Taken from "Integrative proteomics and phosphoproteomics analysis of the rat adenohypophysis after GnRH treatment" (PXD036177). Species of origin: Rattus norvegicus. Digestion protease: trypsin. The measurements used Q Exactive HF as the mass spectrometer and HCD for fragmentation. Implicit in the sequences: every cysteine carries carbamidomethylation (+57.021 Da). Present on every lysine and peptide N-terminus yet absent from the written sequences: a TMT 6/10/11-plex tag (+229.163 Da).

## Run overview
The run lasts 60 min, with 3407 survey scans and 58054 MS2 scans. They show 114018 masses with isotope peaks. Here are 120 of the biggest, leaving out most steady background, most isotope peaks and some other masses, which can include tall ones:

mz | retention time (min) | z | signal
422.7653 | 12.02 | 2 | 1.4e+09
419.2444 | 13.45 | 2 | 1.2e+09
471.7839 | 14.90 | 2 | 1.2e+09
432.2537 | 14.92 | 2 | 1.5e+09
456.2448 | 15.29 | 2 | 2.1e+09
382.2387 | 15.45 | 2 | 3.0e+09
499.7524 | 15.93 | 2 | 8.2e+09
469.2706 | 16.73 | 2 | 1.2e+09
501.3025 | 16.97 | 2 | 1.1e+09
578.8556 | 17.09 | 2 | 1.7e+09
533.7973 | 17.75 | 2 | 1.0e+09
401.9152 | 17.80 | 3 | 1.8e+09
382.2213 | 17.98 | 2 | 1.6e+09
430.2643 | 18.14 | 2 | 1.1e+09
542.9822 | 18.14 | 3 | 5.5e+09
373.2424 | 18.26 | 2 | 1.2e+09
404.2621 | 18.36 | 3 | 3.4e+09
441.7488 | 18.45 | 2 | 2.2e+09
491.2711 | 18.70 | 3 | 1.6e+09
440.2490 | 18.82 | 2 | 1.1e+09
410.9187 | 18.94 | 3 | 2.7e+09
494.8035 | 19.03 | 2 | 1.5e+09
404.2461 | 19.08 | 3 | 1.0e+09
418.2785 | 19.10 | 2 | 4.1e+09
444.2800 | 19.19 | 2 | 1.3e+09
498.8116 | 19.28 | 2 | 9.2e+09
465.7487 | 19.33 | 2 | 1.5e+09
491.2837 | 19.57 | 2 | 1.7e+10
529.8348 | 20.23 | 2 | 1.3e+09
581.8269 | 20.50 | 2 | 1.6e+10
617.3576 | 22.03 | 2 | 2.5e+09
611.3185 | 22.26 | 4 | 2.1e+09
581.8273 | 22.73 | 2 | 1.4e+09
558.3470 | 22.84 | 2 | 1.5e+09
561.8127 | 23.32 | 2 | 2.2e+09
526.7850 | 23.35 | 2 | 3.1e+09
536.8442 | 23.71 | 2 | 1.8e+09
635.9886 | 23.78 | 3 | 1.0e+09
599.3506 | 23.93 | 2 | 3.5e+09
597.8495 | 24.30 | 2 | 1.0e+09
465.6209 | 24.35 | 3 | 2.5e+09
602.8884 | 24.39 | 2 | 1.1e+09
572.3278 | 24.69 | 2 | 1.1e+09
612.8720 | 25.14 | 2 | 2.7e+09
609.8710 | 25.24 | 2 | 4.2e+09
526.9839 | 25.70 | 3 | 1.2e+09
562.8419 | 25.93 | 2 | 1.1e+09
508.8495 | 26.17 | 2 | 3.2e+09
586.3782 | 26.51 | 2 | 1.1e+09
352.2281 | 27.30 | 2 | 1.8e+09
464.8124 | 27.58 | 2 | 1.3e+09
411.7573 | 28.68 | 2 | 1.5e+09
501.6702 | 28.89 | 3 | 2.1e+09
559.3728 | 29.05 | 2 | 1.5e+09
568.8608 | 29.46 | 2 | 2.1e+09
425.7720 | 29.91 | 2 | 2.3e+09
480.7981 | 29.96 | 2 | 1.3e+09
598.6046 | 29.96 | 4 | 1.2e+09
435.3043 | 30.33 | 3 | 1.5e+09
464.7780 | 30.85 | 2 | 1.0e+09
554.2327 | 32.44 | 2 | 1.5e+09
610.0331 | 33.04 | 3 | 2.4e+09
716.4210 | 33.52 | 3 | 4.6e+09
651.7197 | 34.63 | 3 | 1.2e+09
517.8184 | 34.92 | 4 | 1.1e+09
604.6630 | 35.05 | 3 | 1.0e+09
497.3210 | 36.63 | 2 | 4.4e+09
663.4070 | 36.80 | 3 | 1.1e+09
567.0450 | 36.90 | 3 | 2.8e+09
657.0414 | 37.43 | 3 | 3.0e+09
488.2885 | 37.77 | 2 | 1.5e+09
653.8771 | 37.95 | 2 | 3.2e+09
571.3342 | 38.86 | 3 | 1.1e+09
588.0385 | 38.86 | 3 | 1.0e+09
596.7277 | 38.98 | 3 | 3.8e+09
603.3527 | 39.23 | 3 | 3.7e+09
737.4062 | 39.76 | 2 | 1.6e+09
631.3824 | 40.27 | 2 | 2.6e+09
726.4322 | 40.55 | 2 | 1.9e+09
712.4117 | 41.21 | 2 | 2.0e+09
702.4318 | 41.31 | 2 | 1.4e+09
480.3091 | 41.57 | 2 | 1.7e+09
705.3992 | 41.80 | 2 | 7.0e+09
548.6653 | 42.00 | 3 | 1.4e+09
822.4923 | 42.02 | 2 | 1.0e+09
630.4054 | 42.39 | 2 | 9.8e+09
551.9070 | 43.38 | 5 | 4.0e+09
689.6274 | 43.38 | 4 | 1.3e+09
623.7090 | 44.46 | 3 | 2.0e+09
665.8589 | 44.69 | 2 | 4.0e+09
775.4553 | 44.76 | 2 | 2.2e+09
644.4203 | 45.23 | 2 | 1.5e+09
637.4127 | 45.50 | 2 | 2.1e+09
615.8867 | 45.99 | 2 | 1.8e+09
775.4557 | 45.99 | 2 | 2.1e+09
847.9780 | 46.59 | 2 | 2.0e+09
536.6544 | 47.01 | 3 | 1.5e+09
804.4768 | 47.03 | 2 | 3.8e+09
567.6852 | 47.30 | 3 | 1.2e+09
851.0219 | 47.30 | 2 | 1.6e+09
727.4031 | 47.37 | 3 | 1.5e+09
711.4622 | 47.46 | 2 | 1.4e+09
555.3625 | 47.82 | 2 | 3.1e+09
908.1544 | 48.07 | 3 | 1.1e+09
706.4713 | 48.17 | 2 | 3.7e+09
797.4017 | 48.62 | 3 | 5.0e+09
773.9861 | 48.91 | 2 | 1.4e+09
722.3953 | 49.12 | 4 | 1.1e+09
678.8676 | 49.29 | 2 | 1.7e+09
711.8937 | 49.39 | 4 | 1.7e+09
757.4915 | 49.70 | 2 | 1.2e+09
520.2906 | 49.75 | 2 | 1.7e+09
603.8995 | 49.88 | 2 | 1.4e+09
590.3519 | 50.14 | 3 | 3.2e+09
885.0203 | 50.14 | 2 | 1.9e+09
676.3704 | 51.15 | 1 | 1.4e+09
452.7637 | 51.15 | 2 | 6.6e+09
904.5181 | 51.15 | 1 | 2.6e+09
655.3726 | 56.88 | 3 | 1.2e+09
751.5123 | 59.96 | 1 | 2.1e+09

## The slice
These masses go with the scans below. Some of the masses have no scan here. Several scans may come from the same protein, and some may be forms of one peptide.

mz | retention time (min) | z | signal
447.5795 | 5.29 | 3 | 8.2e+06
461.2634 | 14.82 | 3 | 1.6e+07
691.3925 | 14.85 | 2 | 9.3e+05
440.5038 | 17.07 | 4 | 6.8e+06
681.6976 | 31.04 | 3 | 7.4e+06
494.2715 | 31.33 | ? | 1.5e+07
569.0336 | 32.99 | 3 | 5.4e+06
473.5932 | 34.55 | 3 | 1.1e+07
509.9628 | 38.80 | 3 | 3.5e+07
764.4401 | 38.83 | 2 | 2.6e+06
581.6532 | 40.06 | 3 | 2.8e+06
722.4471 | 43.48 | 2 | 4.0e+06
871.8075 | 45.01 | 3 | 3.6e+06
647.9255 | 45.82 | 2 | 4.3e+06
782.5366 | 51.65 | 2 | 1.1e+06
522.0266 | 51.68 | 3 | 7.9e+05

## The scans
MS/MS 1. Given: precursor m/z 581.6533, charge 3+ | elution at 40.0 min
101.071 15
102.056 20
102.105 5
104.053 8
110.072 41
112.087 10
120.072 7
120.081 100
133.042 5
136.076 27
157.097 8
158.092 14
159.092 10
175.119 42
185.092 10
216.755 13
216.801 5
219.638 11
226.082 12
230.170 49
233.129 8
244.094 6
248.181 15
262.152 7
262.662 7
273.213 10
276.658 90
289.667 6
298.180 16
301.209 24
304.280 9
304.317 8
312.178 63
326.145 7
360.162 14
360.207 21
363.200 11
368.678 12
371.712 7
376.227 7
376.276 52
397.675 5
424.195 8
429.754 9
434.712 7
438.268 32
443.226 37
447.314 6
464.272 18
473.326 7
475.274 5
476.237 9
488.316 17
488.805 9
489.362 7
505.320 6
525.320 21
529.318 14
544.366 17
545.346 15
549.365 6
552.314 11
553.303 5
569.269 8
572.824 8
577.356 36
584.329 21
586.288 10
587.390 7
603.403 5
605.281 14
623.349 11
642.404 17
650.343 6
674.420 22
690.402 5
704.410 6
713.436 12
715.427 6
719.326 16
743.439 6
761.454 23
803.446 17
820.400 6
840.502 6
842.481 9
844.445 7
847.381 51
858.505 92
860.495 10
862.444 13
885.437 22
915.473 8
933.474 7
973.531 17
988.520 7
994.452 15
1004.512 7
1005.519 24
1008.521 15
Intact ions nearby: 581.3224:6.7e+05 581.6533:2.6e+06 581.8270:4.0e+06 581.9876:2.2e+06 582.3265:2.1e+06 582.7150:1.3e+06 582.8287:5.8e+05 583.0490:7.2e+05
Top candidate: AHNAFDPSSVLLSR
Estimated confidence: 99%
From: Lysosomal Pro-X carboxypeptidase (Prcp, D4AA31)
Fragment annotation: immonium H 110.072 | immonium R-NH3 112.087 | immonium F 120.081 | internal PS-CO 157.097 | y1-NH3 158.092 | y1 175.119 | internal PS 185.092 | b2²⁺ 219.638 | cleaved tag 230.170 | y2 262.152 | a1 273.213 | b3²⁺ 276.658 | b1 301.209 | b4²⁺ 312.178 | y8²⁺ 429.754 | b6-NH3²⁺ 434.712 | b2 438.268 | b6²⁺ 443.226 | y4 488.316 | b3 552.314 | y5 587.390 | b4 623.349 | y6 674.420 | y7-H2O 743.439 | y7 761.454 | y8-H2O 840.502 | y8 858.505 | b6 885.437 | y9 973.531

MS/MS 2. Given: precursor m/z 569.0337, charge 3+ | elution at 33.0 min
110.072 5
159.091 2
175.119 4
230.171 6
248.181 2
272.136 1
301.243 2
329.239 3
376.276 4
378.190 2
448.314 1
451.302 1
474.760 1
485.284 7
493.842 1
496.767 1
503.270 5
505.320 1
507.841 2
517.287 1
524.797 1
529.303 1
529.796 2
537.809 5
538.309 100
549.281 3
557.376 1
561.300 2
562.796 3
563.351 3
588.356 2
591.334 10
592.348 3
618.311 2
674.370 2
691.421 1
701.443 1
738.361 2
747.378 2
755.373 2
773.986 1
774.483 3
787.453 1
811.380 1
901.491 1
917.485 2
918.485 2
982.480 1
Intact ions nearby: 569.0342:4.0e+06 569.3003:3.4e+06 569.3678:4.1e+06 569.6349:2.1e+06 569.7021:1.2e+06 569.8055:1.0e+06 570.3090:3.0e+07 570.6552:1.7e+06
Top candidate: KLNSLVSEK
Estimated confidence: 90%
From: Intraflagellar transport protein 81 homolog (Ift81, P83829)
Fragment annotation: cleaved tag 230.171 | y1 376.276 | b4²⁺ 451.302 | y2 505.320 | b5²⁺ 507.841 | b6²⁺ 557.376 | y3 592.348 | y4 691.421

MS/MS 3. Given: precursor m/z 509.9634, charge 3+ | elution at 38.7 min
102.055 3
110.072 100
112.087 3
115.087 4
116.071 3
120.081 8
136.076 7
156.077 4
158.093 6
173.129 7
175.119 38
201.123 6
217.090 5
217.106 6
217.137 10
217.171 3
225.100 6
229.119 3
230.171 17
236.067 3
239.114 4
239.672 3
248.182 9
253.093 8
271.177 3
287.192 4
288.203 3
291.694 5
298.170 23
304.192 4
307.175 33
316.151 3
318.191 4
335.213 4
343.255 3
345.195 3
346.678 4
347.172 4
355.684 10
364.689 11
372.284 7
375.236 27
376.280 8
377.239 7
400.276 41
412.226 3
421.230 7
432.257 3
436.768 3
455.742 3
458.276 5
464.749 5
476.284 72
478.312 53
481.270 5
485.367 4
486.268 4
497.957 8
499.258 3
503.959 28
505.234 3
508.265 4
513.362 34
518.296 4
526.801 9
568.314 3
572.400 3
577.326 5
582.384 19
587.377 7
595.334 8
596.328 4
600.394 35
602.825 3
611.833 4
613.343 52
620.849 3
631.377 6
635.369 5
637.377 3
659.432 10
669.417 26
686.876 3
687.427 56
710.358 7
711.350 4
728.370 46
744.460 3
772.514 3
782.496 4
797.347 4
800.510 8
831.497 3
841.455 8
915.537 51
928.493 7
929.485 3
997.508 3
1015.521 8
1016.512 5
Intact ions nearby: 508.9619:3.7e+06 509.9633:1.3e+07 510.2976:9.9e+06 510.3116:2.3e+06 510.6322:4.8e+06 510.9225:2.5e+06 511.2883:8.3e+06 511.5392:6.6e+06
Top candidate: GLLSSLDHTSIR
Estimated confidence: 99%
From: Cytochrome c-1 (Cyc1, D3ZFQ8)
Fragment annotation: immonium H 110.072 | immonium R-NH3 112.087 | y1-NH3 158.093 | internal LS-CO 173.129 | y1 175.119 | internal LS 201.123 | internal DH-CO 225.100 | internal LD 229.119 | cleaved tag 230.171 | internal HT 239.114 | internal DH 253.093 | y2-NH3 271.177 | b1 287.192 | y2 288.203 | y5-H2O²⁺ 298.170 | y5²⁺ 307.175 | internal SLD 316.151 | y6-H2O²⁺ 355.684 | y6²⁺ 364.689 | a2 372.284 | y3 375.236 | b2 400.276 | y7-H2O²⁺ 412.226 | y7²⁺ 421.230 | y8-H2O²⁺ 455.742 | y4-H2O 458.276 | y8²⁺ 464.749 | y4 476.284 | a3 485.367 | y9-H2O²⁺ 499.258 | prec-H2O³⁺ 503.959 | y9²⁺ 508.265 | b3 513.362 | b8²⁺ 526.801 | a4 572.400 | b9²⁺ 577.326 | b4-H2O 582.384 | y5-H2O 595.334 | b4 600.394 | b10-H2O²⁺ 611.833 | y5 613.343 | a5 659.432 | b5-H2O 669.417 | b5 687.427 | y6-H2O 710.358 | y6-NH3 711.350 | y6 728.370 | a6 772.514 | b6-H2O 782.496 | b6 800.510 | y7 841.455 | b7 915.537 | y8 928.493 | y9-H2O 997.508 | y9 1015.521

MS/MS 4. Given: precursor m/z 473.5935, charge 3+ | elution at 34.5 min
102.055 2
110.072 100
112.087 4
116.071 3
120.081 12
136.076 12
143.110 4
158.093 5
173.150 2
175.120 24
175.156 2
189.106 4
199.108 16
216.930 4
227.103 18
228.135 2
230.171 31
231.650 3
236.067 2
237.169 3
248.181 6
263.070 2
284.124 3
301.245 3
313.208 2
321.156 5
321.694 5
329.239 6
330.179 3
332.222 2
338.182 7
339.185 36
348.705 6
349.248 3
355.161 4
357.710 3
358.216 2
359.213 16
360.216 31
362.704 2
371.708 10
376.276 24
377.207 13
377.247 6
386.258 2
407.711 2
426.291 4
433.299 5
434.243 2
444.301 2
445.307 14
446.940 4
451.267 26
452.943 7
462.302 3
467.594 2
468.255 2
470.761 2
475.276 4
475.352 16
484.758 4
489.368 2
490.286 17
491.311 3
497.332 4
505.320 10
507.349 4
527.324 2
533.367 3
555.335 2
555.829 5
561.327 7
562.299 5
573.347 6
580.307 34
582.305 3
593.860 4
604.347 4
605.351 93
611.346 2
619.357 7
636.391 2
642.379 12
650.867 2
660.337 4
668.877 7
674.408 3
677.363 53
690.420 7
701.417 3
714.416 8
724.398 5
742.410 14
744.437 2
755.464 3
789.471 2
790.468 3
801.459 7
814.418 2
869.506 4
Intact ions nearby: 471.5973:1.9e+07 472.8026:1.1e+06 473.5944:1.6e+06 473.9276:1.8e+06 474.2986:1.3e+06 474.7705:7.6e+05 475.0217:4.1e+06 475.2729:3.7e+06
Top candidate: FLDHPEIYR
Estimated confidence: 99%
From: SIN3 transcription regulator family member B (Sin3b, A0ABK0LBX2)
Fragment annotation: immonium E 102.055 | immonium H 110.072 | immonium R-NH3 112.087 | immonium F 120.081 | immonium Y 136.076 | y1-NH3 158.093 | y1 175.120 | internal PE-CO 199.108 | internal PE 227.103 | cleaved tag 230.171 | y2-NH3 321.156 | y5-H2O²⁺ 330.179 | y2 338.182 | y5²⁺ 339.185 | a1 349.248 | b4-H2O²⁺ 362.704 | b4²⁺ 371.708 | y6²⁺ 407.711 | y3-NH3 434.243 | y3 451.267 | prec-H2O³⁺ 467.594 | b6²⁺ 484.758 | y4-H2O 562.299 | y4 580.307 | b3 605.351 | y5-NH3 660.337 | y5 677.363 | a4 714.416 | b4-H2O 724.398 | b4 742.410 | y6 814.418

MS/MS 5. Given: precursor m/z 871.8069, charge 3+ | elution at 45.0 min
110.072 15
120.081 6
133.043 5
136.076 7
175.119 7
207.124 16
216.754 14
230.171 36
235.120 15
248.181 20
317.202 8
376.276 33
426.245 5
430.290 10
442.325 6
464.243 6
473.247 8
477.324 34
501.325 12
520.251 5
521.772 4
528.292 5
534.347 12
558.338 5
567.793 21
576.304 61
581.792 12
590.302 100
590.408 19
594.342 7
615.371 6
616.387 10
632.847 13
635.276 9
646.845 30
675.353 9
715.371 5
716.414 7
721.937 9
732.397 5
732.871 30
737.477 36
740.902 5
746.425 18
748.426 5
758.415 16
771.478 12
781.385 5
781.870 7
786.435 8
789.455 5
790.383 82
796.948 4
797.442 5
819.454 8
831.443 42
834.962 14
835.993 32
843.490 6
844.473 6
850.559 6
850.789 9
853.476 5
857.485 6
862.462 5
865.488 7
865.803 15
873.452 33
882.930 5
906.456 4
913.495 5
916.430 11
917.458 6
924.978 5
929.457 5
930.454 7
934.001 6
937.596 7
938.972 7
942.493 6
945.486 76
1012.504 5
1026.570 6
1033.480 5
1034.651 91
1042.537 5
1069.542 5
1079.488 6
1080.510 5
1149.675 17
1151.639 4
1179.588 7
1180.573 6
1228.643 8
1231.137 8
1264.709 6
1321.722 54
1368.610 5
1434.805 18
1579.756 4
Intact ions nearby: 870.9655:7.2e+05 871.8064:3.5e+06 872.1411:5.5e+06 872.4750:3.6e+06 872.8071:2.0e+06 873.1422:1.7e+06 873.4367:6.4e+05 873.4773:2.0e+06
Top candidate: SIAGGTDNPHIGDDPSIFITK
Estimated confidence: 99%
From: Disks large homolog 4 (Dlg4, P31016)
Fragment annotation: immonium H 110.072 | immonium F 120.081 | internal PH-CO 207.124 | cleaved tag 230.171 | internal PH 235.120 | b1 317.202 | y1 376.276 | b2 430.290 | y2 477.324 | b3 501.325 | internal PHIGD 520.251 | b10-NH3²⁺ 581.792 | b10²⁺ 590.302 | y3 590.408 | b5 615.371 | internal PHIGDD 635.276 | b11²⁺ 646.845 | b12²⁺ 675.353 | b6 716.414 | b13²⁺ 732.871 | y4 737.477 | b14-H2O²⁺ 781.385 | b14-NH3²⁺ 781.870 | y12²⁺ 786.435 | b14²⁺ 790.383 | b7 831.443 | y13²⁺ 834.962 | y5 850.559 | prec-H2O³⁺ 865.803 | b17-NH3²⁺ 930.454 | y6 937.596 | b17²⁺ 938.972 | b8 945.486 | b18²⁺ 1012.504 | y7 1034.651 | b9 1042.537 | y8 1149.675 | b10 1179.588 | y9 1264.709 | y10 1321.722 | y11 1434.805 | b14 1579.756

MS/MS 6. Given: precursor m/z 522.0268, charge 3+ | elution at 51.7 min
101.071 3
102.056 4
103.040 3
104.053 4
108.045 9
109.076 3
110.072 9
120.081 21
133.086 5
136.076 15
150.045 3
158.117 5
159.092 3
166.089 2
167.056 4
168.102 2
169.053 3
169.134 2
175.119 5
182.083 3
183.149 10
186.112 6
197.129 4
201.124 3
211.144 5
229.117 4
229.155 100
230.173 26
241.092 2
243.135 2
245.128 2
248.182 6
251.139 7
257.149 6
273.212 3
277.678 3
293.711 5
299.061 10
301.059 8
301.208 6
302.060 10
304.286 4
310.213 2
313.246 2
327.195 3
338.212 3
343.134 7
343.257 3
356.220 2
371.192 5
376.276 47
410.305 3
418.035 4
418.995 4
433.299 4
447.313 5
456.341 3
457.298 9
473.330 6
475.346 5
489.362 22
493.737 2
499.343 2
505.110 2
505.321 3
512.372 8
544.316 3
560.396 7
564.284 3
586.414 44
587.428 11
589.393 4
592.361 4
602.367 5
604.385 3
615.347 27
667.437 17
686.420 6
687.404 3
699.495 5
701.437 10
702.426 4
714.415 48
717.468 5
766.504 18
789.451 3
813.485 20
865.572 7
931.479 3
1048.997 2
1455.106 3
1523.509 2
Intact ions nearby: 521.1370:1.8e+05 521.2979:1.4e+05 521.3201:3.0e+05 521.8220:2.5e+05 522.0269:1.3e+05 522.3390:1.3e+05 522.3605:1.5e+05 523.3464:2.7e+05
Top candidate: NIPIVVLPLK
Estimated confidence: 99%
From: Immunoglobulin superfamily member 3 (Igsf3, A0A0G2K7L2)
Fragment annotation: y3²⁺ 293.711 | internal PIV 310.213 | y1 376.276 | b2 457.298 | y2 489.362 | y3 586.414 | b4 667.437 | y4 699.495 | b5 766.504 | b6 865.572

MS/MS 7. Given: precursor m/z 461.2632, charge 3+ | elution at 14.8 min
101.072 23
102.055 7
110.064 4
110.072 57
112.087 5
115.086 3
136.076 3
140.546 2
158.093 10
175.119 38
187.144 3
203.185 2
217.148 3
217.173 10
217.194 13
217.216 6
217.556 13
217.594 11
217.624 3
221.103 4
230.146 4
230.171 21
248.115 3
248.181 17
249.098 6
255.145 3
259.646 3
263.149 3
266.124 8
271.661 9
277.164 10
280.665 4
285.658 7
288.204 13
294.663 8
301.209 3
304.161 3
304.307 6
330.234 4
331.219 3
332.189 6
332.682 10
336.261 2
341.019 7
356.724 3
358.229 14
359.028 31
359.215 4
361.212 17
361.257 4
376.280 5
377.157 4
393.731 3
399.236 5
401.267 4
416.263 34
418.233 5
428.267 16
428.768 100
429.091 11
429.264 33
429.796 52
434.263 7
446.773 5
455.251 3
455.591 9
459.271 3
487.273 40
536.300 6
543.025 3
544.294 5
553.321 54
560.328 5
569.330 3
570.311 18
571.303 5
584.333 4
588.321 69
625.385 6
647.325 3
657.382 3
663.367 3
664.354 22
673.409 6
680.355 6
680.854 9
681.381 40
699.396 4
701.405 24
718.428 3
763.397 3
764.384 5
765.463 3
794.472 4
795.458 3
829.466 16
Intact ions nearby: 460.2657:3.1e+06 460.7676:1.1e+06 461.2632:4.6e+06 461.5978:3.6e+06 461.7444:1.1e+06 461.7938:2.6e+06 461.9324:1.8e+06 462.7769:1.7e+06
Top candidate: QETIQHQLR
Estimated confidence: 99%
From: Intraflagellar transport protein 81 homolog (Ift81, P83829)
Fragment annotation: immonium Q 101.072 | immonium E 102.055 | immonium H 110.072 | immonium R-NH3 112.087 | y1-NH3 158.093 | y1 175.119 | cleaved tag 230.171 | internal QH 266.124 | y4²⁺ 277.164 | y2 288.204 | a1 330.234 | y5-NH3²⁺ 332.682 | b1 358.229 | y3-NH3 399.236 | y3 416.263 | prec-NH3³⁺ 455.591 | b2 487.273 | y4-NH3 536.300 | y4 553.321 | a3 560.328 | b3-H2O 570.311 | b3 588.321 | y5-NH3 664.354 | a4 673.409 | y5 681.381 | b4 701.405 | y6 794.472 | b5 829.466

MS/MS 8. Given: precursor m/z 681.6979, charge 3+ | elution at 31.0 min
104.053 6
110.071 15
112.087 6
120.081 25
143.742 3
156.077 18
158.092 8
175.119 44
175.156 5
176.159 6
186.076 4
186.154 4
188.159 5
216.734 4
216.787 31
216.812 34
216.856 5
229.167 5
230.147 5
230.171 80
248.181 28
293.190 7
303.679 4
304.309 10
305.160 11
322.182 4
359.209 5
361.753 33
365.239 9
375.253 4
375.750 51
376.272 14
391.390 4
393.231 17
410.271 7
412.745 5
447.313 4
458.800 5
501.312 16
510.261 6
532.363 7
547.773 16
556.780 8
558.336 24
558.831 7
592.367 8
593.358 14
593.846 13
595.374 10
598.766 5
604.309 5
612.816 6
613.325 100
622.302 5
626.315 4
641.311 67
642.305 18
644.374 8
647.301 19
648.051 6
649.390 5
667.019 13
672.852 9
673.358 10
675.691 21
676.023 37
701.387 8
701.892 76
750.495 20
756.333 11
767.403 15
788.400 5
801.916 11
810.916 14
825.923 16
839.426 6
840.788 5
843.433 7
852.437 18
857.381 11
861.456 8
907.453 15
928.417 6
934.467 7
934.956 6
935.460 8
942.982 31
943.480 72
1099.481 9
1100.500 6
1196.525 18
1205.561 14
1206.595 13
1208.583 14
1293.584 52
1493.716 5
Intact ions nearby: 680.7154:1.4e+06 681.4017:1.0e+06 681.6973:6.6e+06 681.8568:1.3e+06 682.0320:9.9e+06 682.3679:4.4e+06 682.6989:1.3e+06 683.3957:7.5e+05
Top candidate: YKPPGNATDMSTFR
Estimated confidence: 99%
From: Intraflagellar transport protein 81 homolog (Ift81, P83829)
Fragment annotation: immonium M 104.053 | immonium R-NH3 112.087 | immonium F 120.081 | y1-NH3 158.092 | y1 175.119 | cleaved tag 230.171 | y2-NH3 305.160 | y2 322.182 | a1 365.239 | b2²⁺ 375.750 | b1 393.231 | b5²⁺ 501.312 | y4 510.261 | b6²⁺ 558.336 | b7²⁺ 593.846 | y11²⁺ 598.766 | y5 641.311 | b8²⁺ 644.374 | y12²⁺ 647.301 | prec-H2O³⁺ 675.691 | prec-NH3³⁺ 676.023 | b9²⁺ 701.892 | b2 750.495 | y6 756.333 | b10²⁺ 767.403 | b11-H2O²⁺ 801.916 | b11²⁺ 810.916 | y13²⁺ 825.923 | b12-H2O²⁺ 852.437 | y7 857.381 | b12²⁺ 861.456 | y8 928.417 | y10 1099.481 | y11 1196.525 | y12 1293.584

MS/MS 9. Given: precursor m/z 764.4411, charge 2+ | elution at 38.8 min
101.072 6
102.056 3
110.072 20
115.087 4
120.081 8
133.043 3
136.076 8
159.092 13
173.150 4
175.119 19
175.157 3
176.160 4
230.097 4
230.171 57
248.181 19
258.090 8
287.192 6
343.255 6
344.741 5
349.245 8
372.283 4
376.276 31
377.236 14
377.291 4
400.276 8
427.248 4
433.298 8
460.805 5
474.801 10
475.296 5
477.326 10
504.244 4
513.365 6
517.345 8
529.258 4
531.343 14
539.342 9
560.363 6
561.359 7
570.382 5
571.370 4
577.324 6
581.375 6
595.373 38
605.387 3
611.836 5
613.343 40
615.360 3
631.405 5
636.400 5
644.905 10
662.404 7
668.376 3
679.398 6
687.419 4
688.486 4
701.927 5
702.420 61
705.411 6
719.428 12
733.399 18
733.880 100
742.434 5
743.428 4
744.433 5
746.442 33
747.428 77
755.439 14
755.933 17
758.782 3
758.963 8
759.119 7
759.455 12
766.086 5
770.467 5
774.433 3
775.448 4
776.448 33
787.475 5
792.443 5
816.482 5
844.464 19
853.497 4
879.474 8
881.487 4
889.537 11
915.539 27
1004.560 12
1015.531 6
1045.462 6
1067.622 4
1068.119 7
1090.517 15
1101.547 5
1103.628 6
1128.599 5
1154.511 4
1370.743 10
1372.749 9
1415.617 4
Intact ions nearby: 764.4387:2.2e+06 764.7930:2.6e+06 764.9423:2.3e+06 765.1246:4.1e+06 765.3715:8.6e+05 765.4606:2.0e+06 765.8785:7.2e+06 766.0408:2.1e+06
The same neutral mass as scan 3, at another charge and at about the same time. Shared peaks include that scan's b2, b3, b5, b7, b9²⁺, y1, y5 and y9.
Top candidate: GLLSSLDHTSIR
Estimated confidence: 99%
From: Cytochrome c-1 (Cyc1, D3ZFQ8)
Fragment annotation: immonium H 110.072 | y1 175.119 | cleaved tag 230.171 | b1 287.192 | a2 372.283 | b2 400.276 | b3 513.365 | b9²⁺ 577.324 | b10-H2O²⁺ 611.836 | y5 613.343 | b11-H2O²⁺ 668.376 | b5 687.419 | prec-H2O²⁺ 755.439 | prec-NH3²⁺ 755.933 | b7 915.539 | y9 1015.531 | y10 1128.599
Apparently also in the isolation window: TKPYIQVDIGGGQTK, charge 3, m/z 764.79; its peaks: y1 376.276 | y2 477.326 | y3 605.387 | y4 662.404 | y5 719.428 | y6 776.448 | y7 889.537 | y8 1004.560 | y9 1103.628

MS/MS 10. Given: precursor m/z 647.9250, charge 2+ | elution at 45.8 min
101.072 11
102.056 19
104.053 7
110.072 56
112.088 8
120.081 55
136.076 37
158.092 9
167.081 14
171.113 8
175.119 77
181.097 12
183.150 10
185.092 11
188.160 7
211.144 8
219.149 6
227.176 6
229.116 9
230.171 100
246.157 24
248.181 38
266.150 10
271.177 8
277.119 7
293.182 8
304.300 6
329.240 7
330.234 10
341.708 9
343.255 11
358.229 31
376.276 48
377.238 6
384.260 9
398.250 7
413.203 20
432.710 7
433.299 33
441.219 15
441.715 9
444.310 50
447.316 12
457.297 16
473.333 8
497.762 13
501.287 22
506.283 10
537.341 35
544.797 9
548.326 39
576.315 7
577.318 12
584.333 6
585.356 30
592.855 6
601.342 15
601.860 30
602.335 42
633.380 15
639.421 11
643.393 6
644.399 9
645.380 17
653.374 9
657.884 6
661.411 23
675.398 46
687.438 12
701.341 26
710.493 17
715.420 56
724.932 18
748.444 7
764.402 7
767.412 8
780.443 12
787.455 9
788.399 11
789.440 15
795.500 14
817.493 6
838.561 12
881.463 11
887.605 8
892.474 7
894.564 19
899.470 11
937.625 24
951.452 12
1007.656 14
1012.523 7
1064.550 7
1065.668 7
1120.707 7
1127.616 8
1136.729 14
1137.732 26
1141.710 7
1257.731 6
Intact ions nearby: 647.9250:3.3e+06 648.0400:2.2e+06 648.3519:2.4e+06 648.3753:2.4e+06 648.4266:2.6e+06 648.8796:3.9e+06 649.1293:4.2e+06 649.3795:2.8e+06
Top candidate: QVQPLVLLR
Estimated confidence: 99%
From: SIN3 transcription regulator family member B (Sin3b, A0ABK0LBX2)
Fragment annotation: immonium Q 101.072 | immonium R-NH3 112.088 | y1-NH3 158.092 | y1 175.119 | cleaved tag 230.171 | y2-NH3 271.177 | a1 330.234 | b1 358.229 | y3-NH3 384.260 | b2 457.297 | b3 585.356 | y6 710.493 | b5 795.500 | y7 838.561 | b6 894.564 | y8 937.625 | b7 1007.656

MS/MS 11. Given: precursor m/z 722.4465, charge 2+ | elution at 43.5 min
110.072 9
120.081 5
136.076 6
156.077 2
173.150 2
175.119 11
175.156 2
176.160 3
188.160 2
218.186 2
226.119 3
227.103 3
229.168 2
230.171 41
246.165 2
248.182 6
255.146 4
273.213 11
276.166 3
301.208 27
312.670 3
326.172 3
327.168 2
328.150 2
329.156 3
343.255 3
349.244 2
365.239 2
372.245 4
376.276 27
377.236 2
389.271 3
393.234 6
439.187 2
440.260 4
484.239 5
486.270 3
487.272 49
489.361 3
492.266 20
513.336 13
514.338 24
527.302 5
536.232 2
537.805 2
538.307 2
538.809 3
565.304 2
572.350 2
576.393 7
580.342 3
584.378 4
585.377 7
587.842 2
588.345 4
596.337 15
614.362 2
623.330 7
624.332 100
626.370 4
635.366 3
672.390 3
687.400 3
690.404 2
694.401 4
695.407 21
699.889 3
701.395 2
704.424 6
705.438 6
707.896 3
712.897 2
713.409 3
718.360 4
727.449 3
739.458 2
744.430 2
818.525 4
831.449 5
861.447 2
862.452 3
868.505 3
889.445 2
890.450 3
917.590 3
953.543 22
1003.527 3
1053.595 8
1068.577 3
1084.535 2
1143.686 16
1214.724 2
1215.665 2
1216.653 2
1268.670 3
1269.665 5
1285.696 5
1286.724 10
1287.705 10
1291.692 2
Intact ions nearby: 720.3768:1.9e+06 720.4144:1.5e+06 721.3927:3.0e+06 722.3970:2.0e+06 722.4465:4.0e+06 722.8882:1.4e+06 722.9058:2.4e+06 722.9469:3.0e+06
Top candidate: APEVIESLK
Estimated confidence: 99%
From: SIN3 transcription regulator family member B (Sin3b, A0ABK0LBX2)
Fragment annotation: cleaved tag 230.171 | a1 273.213 | b1 301.208 | y1 376.276 | y2 489.361 | b3 527.302 | y8²⁺ 572.350 | y3 576.393 | b4 626.370 | y4 705.438 | b5 739.458 | y5 818.525 | b6 868.505 | y6 917.590 | y8 1143.686

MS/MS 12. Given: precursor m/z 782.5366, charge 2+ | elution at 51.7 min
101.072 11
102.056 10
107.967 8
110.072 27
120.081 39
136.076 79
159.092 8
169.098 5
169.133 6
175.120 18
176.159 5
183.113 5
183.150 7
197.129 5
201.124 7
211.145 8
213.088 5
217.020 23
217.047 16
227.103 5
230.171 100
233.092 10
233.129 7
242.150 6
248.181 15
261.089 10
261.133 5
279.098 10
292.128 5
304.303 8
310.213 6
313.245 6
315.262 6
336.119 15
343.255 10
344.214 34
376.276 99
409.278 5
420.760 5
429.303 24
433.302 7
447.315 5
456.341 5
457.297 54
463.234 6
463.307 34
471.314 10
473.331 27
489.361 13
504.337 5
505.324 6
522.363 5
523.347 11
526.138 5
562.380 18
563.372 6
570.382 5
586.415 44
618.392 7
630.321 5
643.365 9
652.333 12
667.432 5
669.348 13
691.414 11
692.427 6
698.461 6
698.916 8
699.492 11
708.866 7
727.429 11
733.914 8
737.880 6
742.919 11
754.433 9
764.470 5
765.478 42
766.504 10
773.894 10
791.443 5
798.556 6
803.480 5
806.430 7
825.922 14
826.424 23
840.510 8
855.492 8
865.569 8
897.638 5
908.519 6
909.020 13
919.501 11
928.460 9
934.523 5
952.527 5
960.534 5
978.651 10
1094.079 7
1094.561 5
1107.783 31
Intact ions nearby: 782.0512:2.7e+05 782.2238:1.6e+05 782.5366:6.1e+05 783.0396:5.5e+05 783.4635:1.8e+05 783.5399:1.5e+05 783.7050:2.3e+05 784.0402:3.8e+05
The same neutral mass as scan 6, in a different charge state and at about the same time. Shared peaks include that scan's b2, b4, b5, b6, y1, y2, y3 and y4.
Top candidate: NIPIVVLPLK
Estimated confidence: 99%
From: Immunoglobulin superfamily member 3 (Igsf3, A0A0G2K7L2)
Fragment annotation: cleaved tag 230.171 | internal PIV 310.213 | b1 344.214 | y1 376.276 | internal PIVV 409.278 | a2 429.303 | b2 457.297 | y2 489.361 | internal PIVVL 522.363 | y3 586.415 | b4 667.432 | y4 699.492 | b5 766.504 | y5 798.556 | b6 865.569 | y6 897.638 | b7 978.651 | y8 1107.783

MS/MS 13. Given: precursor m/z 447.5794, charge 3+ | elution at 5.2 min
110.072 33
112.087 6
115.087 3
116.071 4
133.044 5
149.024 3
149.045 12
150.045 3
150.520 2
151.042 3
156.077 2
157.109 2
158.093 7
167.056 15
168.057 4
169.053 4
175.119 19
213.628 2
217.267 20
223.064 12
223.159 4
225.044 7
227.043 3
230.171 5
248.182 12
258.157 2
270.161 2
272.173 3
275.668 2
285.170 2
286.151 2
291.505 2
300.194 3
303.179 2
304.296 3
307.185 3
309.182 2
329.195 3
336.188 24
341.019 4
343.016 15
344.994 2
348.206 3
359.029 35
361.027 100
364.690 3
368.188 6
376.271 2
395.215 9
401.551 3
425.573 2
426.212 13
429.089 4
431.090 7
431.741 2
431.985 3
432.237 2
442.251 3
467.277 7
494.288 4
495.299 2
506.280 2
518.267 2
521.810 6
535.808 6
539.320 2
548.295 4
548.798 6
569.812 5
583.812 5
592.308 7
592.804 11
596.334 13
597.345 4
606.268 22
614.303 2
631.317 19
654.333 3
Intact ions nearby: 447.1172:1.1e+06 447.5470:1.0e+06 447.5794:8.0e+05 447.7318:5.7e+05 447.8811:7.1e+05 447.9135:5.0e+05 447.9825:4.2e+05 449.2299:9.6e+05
Top candidate: not identified

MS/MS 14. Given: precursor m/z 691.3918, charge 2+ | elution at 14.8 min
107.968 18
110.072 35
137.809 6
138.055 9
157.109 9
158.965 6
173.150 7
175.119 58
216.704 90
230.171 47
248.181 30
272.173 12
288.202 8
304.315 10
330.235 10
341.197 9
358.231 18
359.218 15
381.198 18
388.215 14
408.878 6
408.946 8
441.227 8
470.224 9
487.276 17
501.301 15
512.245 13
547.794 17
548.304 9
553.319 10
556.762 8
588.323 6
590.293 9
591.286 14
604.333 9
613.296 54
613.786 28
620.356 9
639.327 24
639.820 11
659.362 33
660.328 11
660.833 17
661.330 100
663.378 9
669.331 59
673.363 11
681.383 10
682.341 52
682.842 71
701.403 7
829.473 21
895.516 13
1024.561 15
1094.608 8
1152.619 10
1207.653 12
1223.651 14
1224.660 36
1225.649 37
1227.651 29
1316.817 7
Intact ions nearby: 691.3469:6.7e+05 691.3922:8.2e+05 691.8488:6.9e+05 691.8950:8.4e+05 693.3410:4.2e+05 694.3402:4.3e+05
Same neutral mass as scan 7, in a different charge state and at about the same time. Shared peaks include that scan's b2, b3, b4, b5, y1, y2, y4 and y5.
Top candidate: QETIQHQLR
Estimated confidence: 99%
From: Intraflagellar transport protein 81 homolog (Ift81, P83829)
Fragment annotation: immonium H 110.072 | y1-H2O 157.109 | y1 175.119 | cleaved tag 230.171 | y2 288.202 | a1 330.235 | y5²⁺ 341.197 | b1 358.231 | b2 487.276 | b7²⁺ 547.794 | y4 553.319 | b3 588.323 | b8²⁺ 604.333 | y5 681.383 | b4 701.403 | b5 829.473 | y7 895.516 | y8 1024.561 | b8 1207.653

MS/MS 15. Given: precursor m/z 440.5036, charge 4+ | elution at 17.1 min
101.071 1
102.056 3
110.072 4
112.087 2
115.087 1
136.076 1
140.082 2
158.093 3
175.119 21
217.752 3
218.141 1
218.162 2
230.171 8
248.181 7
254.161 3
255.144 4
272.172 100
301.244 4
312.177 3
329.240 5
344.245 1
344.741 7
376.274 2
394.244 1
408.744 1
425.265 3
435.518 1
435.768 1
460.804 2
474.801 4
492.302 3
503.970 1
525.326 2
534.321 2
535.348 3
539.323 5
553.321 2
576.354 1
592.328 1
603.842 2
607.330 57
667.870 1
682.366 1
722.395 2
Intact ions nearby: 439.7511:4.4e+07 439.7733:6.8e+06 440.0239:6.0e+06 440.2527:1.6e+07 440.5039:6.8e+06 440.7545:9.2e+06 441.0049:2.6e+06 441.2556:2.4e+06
Top candidate: KTPYEEQLHR
Estimated confidence: 99%
From: SIN3 transcription regulator family member B (Sin3b, A0ABK0LBX2)
Fragment annotation: immonium Q 101.071 | immonium E 102.056 | immonium H 110.072 | immonium R-NH3 112.087 | immonium Y 136.076 | y1-NH3 158.093 | y1 175.119 | cleaved tag 230.171 | y2 312.177 | b2²⁺ 344.741 | y3 425.265 | b4²⁺ 474.801 | b5²⁺ 539.323 | y4 553.321 | b6²⁺ 603.842 | b7²⁺ 667.870 | y5 682.366

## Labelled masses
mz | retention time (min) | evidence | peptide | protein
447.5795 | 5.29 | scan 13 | no label | -
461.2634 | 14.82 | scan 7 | QETIQHQLR | Ift81
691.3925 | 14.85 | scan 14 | QETIQHQLR | Ift81
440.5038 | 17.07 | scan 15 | KTPYEEQLHR | Sin3b
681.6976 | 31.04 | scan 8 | YKPPGNATDMSTFR | Ift81
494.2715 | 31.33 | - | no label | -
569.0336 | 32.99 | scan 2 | KLNSLVSEK | Ift81
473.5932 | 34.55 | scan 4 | FLDHPEIYR | Sin3b
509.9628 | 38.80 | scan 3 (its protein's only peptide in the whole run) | GLLSSLDHTSIR | Cyc1 (rests on one peptide)
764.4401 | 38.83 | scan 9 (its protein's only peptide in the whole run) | GLLSSLDHTSIR | Cyc1 (rests on one peptide)
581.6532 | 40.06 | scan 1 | AHNAFDPSSVLLSR | Prcp
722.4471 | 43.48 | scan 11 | APEVIESLK | Sin3b
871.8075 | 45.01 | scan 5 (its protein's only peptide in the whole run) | SIAGGTDNPHIGDDPSIFITK | Dlg4 (rests on one peptide)
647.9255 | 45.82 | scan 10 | QVQPLVLLR | Sin3b
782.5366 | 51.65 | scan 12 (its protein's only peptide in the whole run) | NIPIVVLPLK | Igsf3 (rests on one peptide)
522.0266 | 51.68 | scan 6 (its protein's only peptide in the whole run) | NIPIVVLPLK | Igsf3 (rests on one peptide)

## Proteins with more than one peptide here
- Scans 2, 7, 8 and 14: 3 peptides of Intraflagellar transport protein 81 homolog (Ift81, P83829). These scans cover residues 74-87, 439-447 and 492-500 of its 675 residues.
- Scans 4, 10, 11 and 15: 4 peptides of SIN3 transcription regulator family member B (Sin3b, A0ABK0LBX2). These scans cover residues 552-560, 819-828, 894-902 and 1403-1411 of its 1479 residues.